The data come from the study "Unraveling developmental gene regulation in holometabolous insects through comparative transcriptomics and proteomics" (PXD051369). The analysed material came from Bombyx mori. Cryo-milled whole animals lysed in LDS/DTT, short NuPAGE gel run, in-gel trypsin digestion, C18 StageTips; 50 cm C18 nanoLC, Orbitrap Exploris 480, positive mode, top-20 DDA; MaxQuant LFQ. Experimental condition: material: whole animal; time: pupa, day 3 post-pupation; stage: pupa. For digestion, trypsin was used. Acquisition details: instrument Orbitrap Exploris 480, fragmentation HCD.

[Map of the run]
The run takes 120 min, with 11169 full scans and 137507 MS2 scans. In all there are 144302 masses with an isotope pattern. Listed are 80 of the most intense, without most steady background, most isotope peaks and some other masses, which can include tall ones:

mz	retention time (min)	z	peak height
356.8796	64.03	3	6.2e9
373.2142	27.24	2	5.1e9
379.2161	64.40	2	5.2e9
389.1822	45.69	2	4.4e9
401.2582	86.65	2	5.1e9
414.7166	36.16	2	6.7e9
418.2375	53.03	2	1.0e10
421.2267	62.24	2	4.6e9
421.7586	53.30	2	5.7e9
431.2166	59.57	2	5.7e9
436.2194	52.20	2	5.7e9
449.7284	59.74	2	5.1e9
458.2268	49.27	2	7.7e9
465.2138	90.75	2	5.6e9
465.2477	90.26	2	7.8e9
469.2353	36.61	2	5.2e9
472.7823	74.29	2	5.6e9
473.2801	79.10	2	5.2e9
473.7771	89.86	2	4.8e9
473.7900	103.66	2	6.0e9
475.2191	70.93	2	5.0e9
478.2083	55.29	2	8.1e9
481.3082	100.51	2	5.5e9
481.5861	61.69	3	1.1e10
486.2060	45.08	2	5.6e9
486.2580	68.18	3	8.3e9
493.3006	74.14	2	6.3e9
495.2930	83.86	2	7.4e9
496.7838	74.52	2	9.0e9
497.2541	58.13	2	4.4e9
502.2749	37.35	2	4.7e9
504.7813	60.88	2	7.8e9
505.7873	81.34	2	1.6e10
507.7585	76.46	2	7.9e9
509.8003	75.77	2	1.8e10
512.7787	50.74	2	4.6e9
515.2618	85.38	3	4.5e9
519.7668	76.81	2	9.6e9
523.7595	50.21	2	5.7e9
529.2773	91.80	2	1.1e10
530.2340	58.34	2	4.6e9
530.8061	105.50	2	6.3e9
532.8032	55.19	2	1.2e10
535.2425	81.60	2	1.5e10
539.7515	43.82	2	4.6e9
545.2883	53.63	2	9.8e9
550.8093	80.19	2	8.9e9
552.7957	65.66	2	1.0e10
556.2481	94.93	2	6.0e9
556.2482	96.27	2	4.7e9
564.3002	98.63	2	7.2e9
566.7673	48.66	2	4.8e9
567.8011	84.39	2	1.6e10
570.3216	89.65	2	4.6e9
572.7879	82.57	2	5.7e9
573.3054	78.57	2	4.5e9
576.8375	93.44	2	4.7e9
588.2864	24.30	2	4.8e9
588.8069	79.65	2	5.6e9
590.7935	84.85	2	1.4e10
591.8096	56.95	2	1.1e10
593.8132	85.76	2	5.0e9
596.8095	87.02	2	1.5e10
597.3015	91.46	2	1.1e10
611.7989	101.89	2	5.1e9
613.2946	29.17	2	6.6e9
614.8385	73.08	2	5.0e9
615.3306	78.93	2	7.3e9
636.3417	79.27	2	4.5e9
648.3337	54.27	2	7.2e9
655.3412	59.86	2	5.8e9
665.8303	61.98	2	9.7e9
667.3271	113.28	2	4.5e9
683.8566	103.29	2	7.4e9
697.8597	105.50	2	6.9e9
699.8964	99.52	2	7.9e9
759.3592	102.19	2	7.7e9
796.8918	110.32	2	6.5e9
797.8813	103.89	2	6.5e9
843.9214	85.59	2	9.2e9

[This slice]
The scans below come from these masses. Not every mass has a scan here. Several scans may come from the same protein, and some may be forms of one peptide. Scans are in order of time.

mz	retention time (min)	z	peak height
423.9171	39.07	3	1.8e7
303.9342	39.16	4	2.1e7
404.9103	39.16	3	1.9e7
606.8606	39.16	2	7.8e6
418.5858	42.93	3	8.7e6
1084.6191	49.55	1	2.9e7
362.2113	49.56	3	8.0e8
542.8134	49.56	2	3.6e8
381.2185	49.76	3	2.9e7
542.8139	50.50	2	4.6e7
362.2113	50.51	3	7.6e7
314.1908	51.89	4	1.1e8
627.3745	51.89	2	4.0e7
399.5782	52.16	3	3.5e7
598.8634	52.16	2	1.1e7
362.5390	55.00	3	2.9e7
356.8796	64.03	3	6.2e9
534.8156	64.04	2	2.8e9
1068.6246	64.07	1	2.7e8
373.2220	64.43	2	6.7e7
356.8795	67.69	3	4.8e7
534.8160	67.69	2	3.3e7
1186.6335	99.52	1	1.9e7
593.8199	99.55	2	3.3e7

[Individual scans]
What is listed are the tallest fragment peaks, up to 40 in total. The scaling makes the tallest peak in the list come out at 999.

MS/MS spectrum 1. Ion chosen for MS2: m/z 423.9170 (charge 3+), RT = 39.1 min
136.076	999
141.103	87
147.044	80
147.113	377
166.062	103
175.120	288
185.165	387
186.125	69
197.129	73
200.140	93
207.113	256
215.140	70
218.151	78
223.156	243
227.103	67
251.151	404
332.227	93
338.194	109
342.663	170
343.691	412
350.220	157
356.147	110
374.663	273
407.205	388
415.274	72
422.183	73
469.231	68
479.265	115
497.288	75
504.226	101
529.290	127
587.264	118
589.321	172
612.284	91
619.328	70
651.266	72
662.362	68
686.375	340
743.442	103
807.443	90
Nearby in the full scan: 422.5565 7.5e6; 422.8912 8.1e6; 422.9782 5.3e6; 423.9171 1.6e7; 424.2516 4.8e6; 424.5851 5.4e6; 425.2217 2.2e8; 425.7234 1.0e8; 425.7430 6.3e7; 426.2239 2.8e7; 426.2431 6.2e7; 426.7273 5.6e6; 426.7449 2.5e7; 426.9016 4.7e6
Call: VIHLTNLM[Oxidation]K[Carbamidomethyl]K
Match confidence: 70%
Ions assigned:
147.113 → y1
185.165 → a2
332.227 → y2
350.220 → b3
479.265 → y3
529.290 → y8(2+)
743.442 → y6-64
807.443 → y6

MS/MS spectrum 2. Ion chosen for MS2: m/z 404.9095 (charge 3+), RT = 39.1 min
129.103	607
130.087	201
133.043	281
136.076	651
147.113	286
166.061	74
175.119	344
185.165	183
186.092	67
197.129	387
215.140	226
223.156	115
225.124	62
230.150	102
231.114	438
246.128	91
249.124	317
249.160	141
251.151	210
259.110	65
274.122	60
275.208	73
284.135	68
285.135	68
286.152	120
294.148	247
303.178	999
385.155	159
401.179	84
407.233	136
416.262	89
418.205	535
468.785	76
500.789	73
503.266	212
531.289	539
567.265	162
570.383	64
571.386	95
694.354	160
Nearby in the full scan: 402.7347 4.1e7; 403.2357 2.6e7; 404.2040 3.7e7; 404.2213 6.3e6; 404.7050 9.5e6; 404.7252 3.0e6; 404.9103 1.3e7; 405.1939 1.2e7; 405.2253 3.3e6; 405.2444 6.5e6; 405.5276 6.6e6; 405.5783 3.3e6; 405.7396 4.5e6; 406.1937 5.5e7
Call: VIHLTNLM[Oxidation]KK
Match confidence: 90%
Ions assigned:
129.103 → y1-18
130.087 → y1-17
147.113 → y1
185.165 → a2
275.208 → y2
468.785 → y8-64(2+)
500.789 → y8(2+)

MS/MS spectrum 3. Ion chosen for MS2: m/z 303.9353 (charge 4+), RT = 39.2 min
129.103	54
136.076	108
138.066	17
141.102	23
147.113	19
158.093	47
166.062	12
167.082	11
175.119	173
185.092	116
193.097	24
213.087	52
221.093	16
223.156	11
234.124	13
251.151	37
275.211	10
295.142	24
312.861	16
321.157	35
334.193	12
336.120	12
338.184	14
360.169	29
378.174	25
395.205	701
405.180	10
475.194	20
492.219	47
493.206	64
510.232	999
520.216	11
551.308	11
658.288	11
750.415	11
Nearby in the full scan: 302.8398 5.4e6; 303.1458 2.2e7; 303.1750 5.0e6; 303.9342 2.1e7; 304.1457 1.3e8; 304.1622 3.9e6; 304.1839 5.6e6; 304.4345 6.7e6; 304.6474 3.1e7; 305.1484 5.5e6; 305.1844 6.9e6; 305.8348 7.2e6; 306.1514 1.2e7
Call: VIHLTNLM[Oxidation]KK
Match confidence: 90%
Ions assigned:
129.103 → y1-18
147.113 → y1
275.211 → y2
334.193 → y8(3+)
750.415 → y6

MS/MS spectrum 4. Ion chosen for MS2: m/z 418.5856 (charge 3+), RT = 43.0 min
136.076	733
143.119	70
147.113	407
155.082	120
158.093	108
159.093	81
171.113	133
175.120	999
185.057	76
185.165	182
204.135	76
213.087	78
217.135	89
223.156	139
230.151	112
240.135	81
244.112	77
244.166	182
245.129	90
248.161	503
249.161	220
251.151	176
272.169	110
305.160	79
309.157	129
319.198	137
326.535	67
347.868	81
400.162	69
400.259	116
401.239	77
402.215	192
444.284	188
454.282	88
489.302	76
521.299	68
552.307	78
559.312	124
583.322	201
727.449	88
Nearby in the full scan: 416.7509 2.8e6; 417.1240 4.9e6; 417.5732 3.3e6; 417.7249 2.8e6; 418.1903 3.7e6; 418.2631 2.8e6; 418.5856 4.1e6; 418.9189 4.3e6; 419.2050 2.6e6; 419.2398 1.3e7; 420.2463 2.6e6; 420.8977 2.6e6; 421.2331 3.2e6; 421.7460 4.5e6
Call: VIHLTNLMK[Carbamidomethyl]K
Match confidence: 15%
Competing matches: VIH[Carbamidomethyl]LTNLMKK (10%)
The peaks do not settle the modification site.
Ions assigned for the leading candidate:
147.113 → y1
185.165 → a2
347.868 → y8(3+)
521.299 → y8(2+)

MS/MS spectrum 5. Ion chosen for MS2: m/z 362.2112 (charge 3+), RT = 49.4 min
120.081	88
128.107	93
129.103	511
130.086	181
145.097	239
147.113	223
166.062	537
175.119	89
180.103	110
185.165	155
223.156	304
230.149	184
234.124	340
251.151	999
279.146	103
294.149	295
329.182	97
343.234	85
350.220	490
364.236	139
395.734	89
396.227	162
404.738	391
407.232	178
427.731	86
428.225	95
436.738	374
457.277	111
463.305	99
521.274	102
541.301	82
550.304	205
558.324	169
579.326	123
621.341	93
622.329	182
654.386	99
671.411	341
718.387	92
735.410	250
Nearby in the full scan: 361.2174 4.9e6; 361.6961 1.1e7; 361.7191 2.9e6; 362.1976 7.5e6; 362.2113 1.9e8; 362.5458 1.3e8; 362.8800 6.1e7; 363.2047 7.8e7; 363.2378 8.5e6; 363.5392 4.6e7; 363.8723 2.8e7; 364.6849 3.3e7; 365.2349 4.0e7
Call: VIHLTNLM[Oxidation]K
Match confidence: 99%
Ions assigned:
129.103 → y1-18
130.086 → y1-17
147.113 → y1
185.165 → a2
230.149 → y2-64
294.149 → y2
329.182 → internal LTN
343.234 → y3-64
350.220 → b3
364.236 → internal IHL
404.738 → y7-64(2+)
407.232 → y3
427.731 → y7-18(2+)
428.225 → y7-17(2+)
436.738 → y7(2+)
457.277 → y4-64
463.305 → b4
521.274 → y4
558.324 → y5-64
622.329 → y5
671.411 → y6-64
718.387 → y6-17
735.410 → y6

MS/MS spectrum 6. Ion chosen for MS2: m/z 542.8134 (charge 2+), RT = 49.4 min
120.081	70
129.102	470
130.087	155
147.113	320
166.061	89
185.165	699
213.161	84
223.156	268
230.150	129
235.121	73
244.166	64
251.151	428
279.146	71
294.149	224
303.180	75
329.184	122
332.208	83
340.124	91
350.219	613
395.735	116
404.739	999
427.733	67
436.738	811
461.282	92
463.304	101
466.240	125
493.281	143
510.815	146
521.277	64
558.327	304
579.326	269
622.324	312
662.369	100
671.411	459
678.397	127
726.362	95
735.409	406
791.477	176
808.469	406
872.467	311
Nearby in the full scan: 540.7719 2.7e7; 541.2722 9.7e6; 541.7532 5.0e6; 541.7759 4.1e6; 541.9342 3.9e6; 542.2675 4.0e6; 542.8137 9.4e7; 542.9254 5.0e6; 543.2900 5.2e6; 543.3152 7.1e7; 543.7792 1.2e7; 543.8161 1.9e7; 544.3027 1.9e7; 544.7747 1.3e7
Same neutral mass as scan 5, at another charge and at about the same time. Recurring here: scan 5's b3, b4, y1, y2, y4, y5, y6 and y7(2+).
Call: VIHLTNLM[Oxidation]K
Match confidence: 99%
Ions assigned:
129.102 → y1-18
130.087 → y1-17
147.113 → y1
185.165 → a2
213.161 → b2
223.156 → internal IH-28
230.150 → y2-64
251.151 → internal IH
294.149 → y2
329.184 → internal LTN
332.208 → b3-18
350.219 → b3
404.739 → y7-64(2+)
427.733 → y7-18(2+)
436.738 → y7(2+)
461.282 → y8-64(2+)
463.304 → b4
466.240 → internal HLTN
493.281 → y8(2+)
510.815 → precursor-64(2+)
521.277 → y4
558.327 → y5-64
622.324 → y5
671.411 → y6-64
678.397 → b6
735.409 → y6
791.477 → b7
808.469 → y7-64
872.467 → y7

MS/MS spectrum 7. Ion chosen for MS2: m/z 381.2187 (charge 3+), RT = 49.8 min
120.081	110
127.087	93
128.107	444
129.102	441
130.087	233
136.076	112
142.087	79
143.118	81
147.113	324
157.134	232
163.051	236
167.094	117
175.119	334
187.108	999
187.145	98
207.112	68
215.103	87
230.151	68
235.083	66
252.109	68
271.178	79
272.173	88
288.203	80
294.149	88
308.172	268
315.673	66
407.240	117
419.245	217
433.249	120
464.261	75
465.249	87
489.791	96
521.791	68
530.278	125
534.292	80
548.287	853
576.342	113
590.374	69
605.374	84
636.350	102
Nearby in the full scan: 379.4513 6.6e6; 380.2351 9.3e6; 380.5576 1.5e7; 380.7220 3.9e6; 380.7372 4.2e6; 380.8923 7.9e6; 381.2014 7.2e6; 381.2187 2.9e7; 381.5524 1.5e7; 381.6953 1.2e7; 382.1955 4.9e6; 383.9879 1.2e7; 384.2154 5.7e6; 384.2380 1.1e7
Call: VIH[Carbamidomethyl]LTNLM[Oxidation]K
Match confidence: 35%
Ions assigned:
129.102 → y1-18
130.087 → y1-17
147.113 → y1
230.151 → y2-64
294.149 → y2
407.240 → b3
433.249 → y7-64(2+)
465.249 → y7(2+)
489.791 → y8-64(2+)
521.791 → y8(2+)

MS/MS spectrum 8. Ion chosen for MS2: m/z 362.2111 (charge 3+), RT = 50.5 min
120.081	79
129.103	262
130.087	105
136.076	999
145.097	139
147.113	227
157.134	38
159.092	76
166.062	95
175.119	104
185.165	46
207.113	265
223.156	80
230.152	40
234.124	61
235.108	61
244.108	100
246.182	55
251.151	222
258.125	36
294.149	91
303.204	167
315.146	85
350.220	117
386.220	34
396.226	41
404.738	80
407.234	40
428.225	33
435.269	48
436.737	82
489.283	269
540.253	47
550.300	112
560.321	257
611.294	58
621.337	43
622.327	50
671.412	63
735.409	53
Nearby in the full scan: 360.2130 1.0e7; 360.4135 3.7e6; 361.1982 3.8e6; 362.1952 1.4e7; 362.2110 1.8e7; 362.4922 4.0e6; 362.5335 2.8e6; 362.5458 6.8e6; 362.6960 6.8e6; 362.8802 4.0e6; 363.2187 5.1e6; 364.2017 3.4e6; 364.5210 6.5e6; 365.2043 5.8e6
Same precursor as scan 5. Shared peaks include that scan's b3, y1, y2, y3, y5, y6 and y7(2+).
Call: VIHLTNLM[Oxidation]K
Match confidence: 99%
Ions assigned:
129.103 → y1-18
130.087 → y1-17
147.113 → y1
185.165 → a2
230.152 → y2-64
294.149 → y2
350.220 → b3
404.738 → y7-64(2+)
407.234 → y3
428.225 → y7-17(2+)
436.737 → y7(2+)
622.327 → y5
671.412 → y6-64
735.409 → y6

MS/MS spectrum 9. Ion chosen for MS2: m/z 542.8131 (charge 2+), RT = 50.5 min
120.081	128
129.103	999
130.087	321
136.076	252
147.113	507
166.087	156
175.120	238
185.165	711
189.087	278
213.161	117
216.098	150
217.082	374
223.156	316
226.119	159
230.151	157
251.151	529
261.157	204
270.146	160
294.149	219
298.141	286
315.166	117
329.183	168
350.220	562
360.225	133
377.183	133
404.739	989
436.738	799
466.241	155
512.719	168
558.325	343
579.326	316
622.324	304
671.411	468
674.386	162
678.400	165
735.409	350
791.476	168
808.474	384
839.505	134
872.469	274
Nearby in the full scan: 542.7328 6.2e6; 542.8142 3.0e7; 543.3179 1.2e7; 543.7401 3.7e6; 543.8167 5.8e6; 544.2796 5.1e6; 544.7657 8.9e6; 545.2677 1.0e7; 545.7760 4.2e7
The same neutral mass as scan 5, in a different charge state. The peaks in common include scan 5's b3, y1, y2, y5, y6 and y7(2+).
Call: VIHLTNLM[Oxidation]K
Match confidence: 99%
Ions assigned:
129.103 → y1-18
130.087 → y1-17
147.113 → y1
185.165 → a2
213.161 → b2
230.151 → y2-64
294.149 → y2
329.183 → internal LTN
350.220 → b3
404.739 → y7-64(2+)
436.738 → y7(2+)
466.241 → internal HLTN
558.325 → y5-64
622.324 → y5
671.411 → y6-64
678.400 → b6
735.409 → y6
791.476 → b7
808.474 → y7-64
872.469 → y7

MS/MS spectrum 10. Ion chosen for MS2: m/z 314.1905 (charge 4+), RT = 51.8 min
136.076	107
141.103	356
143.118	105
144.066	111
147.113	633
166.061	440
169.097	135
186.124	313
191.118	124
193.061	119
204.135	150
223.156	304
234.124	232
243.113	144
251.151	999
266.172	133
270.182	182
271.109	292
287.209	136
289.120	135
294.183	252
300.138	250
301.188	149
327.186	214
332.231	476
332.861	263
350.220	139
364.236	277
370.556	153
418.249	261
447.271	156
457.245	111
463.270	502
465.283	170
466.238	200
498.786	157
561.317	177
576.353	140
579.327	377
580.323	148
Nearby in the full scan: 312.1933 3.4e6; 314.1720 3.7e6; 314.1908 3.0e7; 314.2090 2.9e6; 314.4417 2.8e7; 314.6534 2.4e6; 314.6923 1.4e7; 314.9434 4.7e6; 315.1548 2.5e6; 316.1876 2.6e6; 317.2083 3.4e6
Compared with scan 6, the neutral mass is about 169.12 Da heavier. The peaks in common include that scan's b3 and y1. Moved by the same mass: that scan's y2 to 463.270 (y3 here).
Call: VIHLTNLMK[Carbamidomethyl]K
Match confidence: 55%
Competing matches: VIHLTNLMKK[Carbamidomethyl] (20%)
The peaks do not settle the modification site.
Ions assigned for the leading candidate:
147.113 → y1
332.231 → y2
350.220 → b3
463.270 → y3
576.353 → y4

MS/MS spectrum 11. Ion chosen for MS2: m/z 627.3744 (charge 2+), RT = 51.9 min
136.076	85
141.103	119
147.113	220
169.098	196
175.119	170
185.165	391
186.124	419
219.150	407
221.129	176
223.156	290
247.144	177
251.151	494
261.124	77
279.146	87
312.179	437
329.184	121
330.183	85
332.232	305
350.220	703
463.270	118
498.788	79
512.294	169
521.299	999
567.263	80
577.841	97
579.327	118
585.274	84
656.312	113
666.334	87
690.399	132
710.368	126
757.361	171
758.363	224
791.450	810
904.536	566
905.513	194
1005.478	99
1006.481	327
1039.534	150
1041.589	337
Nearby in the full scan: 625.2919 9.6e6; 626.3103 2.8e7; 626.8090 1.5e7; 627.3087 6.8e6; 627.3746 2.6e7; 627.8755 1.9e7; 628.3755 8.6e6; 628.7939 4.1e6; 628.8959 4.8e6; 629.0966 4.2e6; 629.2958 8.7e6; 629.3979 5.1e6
Compared with scan 6, the neutral mass is about 169.12 Da heavier. Recurring here: that scan's b3 and y1. Moved by the same mass: scan 6's y2 to 463.270 (y3 here), y4 to 690.399 (y5 here), y5 to 791.450 (y6 here), y6 to 904.536 (y7 here), y7 to 1041.589 (y8 here).
Call: VIHLTNLMK[Carbamidomethyl]K
Match confidence: 80%
Competing matches: VIHLTNLMKK[Carbamidomethyl] (5%)
The peaks do not settle the modification site.
Ions assigned for the leading candidate:
147.113 → y1
185.165 → a2
223.156 → internal IH-28
251.151 → internal IH
329.184 → internal LTN
332.232 → y2
350.220 → b3
463.270 → y3
512.294 → y8-18(2+)
521.299 → y8(2+)
577.841 → y9(2+)
690.399 → y5
791.450 → y6
904.536 → y7
1041.589 → y8

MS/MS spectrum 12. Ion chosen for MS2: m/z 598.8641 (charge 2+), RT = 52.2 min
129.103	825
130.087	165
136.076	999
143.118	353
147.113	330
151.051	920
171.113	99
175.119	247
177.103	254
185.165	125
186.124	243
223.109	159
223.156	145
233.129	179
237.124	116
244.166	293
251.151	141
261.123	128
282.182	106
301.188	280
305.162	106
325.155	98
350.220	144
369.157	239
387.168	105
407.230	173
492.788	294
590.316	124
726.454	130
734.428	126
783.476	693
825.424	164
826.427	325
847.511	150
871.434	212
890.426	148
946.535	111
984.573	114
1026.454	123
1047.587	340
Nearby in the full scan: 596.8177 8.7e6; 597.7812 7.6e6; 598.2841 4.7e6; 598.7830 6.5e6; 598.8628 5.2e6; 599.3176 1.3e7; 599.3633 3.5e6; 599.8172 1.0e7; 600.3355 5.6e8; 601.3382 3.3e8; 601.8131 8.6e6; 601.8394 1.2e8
Relative to scan 6, the neutral mass is about 112.10 Da heavier. Recurring here: scan 6's b3 and y1. Shifted by that mass, divided by the ion's charge: that scan's y5 to 734.428 (y6 here), y6 to 847.511 (y7 here), y7 to 984.573 (y8 here), y7(2+) to 492.788 (y8(2+) here).
Call: VIHLTNLMKK
Match confidence: 90%
Ions assigned:
129.103 → y1-18
130.087 → y1-17
147.113 → y1
185.165 → a2
350.220 → b3
492.788 → y8(2+)
734.428 → y6
847.511 → y7
984.573 → y8

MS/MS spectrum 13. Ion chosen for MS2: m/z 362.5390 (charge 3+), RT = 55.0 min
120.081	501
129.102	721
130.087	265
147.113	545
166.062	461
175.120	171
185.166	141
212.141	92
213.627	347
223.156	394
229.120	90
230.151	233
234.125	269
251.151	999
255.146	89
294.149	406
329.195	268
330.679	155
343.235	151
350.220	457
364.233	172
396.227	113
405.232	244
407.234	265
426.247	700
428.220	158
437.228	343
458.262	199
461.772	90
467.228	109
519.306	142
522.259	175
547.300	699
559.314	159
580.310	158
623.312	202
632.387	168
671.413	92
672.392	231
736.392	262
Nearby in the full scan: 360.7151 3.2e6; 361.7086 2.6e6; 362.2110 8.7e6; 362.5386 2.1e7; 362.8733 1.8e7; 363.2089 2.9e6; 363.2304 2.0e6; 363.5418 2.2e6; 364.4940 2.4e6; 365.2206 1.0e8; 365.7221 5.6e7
Relative to scan 6, the neutral mass is about 0.98 Da heavier. Shared peaks include that scan's b3, y1 and y2. Moved by the same mass, divided by the ion's charge: that scan's y4 to 522.259, y5 to 623.312, y6 to 736.392, y7(2+) to 437.228.
Call: VIHLTN[Deamidated]LM[Oxidation]K
Match confidence: 99%
Ions assigned:
129.102 → y1-18
130.087 → y1-17
147.113 → y1
185.166 → a2
230.151 → y2-64
294.149 → y2
343.235 → y3-64
350.220 → b3
364.233 → internal IHL
405.232 → y7-64(2+)
407.234 → y3
428.220 → y7-18(2+)
437.228 → y7(2+)
458.262 → y4-64
467.228 → internal HLTN[Deamidated]
522.259 → y4
559.314 → y5-64
623.312 → y5
672.392 → y6-64
736.392 → y6

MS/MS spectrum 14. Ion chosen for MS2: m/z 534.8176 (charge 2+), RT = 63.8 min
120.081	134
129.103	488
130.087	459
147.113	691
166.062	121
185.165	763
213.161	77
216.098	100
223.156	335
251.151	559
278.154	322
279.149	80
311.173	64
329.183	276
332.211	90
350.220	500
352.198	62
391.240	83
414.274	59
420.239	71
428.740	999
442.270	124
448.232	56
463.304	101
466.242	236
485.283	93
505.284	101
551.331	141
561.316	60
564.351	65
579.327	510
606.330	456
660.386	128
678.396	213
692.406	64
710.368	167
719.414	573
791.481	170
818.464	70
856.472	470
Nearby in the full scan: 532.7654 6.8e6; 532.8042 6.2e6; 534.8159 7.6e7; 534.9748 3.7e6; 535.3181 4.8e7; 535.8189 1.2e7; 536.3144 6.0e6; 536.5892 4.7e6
Compared with scan 8, the neutral mass is about 15.99 Da lighter. Recurring here: that scan's b3 and y1. Shifted by that mass, divided by the ion's charge: scan 8's y2 to 278.154, y3 to 391.240, y5 to 606.330, y6 to 719.414, y7(2+) to 428.740.
Call: VIHLTNLMK
Match confidence: 99%
Ions assigned:
129.103 → y1-18
130.087 → y1-17
147.113 → y1
185.165 → a2
213.161 → b2
216.098 → internal TN
223.156 → internal IH-28
251.151 → internal IH
278.154 → y2
311.173 → internal LTN-18
329.183 → internal LTN
332.211 → b3-18
350.220 → b3
352.198 → internal HLT
391.240 → y3
428.740 → y7(2+)
442.270 → internal LTNL
463.304 → b4
466.242 → internal HLTN
485.283 → y8(2+)
505.284 → y4
564.351 → b5
606.330 → y5
660.386 → b6-18
678.396 → b6
719.414 → y6
791.481 → b7
856.472 → y7

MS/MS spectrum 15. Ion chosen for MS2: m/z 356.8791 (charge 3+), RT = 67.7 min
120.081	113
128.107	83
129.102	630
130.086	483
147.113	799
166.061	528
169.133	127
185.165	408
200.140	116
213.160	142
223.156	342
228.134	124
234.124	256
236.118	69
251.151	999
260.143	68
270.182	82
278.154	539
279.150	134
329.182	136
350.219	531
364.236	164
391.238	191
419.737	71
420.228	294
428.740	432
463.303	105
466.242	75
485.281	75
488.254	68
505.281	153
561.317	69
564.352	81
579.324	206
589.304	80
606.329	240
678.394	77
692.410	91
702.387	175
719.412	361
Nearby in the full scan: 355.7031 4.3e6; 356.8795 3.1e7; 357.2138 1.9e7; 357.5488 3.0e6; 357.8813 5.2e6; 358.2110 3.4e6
The same neutral mass as scan 14, in a different charge state, but 4 min later. The peaks in common include scan 14's y1, y2, y3, y4, y5, y6, y7(2+) and y8(2+).
Call: VIHLTNLMK
Match confidence: 99%
Ions assigned:
129.102 → y1-18
130.086 → y1-17
147.113 → y1
185.165 → a2
200.140 → internal NL-28
213.160 → b2
223.156 → internal IH-28
228.134 → internal NL
251.151 → internal IH
260.143 → y2-18
278.154 → y2
329.182 → internal LTN
350.219 → b3
364.236 → internal IHL
391.238 → y3
419.737 → y7-18(2+)
420.228 → y7-17(2+)
428.740 → y7(2+)
463.303 → b4
466.242 → internal HLTN
485.281 → y8(2+)
488.254 → y4-17
505.281 → y4
564.352 → b5
589.304 → y5-17
606.329 → y5
678.394 → b6
702.387 → y6-17
719.412 → y6

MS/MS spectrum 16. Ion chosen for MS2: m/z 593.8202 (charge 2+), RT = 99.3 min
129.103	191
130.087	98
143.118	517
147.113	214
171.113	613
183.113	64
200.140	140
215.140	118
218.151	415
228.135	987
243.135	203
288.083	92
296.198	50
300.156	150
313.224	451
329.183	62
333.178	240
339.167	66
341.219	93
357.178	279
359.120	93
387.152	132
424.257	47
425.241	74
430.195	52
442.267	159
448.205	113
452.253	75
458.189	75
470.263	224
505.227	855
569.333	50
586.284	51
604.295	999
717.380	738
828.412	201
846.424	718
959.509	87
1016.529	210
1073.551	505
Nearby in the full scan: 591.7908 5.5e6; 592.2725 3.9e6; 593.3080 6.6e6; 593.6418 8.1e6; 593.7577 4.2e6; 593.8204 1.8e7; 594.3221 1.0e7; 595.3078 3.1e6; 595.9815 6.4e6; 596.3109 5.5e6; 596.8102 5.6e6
Call: LGGLEIVGDDAK
Match confidence: 99%
Ions assigned:
129.103 → y1-18
130.087 → y1-17
143.118 → a2
147.113 → y1
171.113 → b2
200.140 → a3
215.140 → internal LE-28
218.151 → y2
228.135 → b3
243.135 → internal LE
288.083 → internal GDD
300.156 → internal GLE
313.224 → a4
333.178 → y3
341.219 → b4
357.178 → internal GGLE
359.120 → internal GDDA
387.152 → internal VGDD
430.195 → y4-18
442.267 → a5
448.205 → y4
452.253 → b5-18
470.263 → b5
505.227 → y5
586.284 → y6-18
604.295 → y6
717.380 → y7
828.412 → y8-18
846.424 → y8
959.509 → y9
1016.529 → y10
1073.551 → y11

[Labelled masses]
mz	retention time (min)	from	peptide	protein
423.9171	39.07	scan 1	VIHLTNLM[Oxidation]K[Carbamidomethyl]K (uncertain)	SP1, if the peptide is right
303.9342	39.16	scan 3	VIHLTNLM[Oxidation]KK	SP1
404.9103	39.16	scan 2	VIHLTNLM[Oxidation]KK	SP1
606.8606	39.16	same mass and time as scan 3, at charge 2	VIHLTNLM[Oxidation]KK	SP1
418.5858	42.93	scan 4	VIHLTNLMK[Carbamidomethyl]K (only a guess)	SP1, if the peptide is right
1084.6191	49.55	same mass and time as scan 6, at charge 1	VIHLTNLM[Oxidation]K	SP1
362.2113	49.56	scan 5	VIHLTNLM[Oxidation]K	SP1
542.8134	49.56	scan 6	VIHLTNLM[Oxidation]K	SP1
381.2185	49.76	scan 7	VIH[Carbamidomethyl]LTNLM[Oxidation]K (only a guess)	SP1, if the peptide is right
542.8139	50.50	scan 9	VIHLTNLM[Oxidation]K	SP1
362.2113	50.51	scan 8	VIHLTNLM[Oxidation]K	SP1
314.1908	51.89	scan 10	VIHLTNLMK[Carbamidomethyl]K (uncertain)	SP1, if the peptide is right
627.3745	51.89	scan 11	VIHLTNLMK[Carbamidomethyl]K (site uncertain)	SP1
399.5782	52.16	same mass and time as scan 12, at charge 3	VIHLTNLMKK	SP1
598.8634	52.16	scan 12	VIHLTNLMKK	SP1
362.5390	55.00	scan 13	VIHLTN[Deamidated]LM[Oxidation]K	SP1
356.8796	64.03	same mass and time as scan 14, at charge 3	VIHLTNLMK	SP1
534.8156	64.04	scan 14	VIHLTNLMK	SP1
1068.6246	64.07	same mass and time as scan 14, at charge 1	VIHLTNLMK	SP1
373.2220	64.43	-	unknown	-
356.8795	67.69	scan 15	VIHLTNLMK	SP1
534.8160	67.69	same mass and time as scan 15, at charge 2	VIHLTNLMK	SP1
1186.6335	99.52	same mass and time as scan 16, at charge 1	LGGLEIVGDDAK	SP1
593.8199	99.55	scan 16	LGGLEIVGDDAK	SP1

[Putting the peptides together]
- Scans 2, 3, 5, 6, 8, 9, 11, 12, 13, 14, 15 and 16: 3 peptides of Sex-specific storage-protein 1 (SP1, P09179). These scans cover residues 377-398 of its 747 residues. Scans 1, 4, 7 and 10 may belong here too.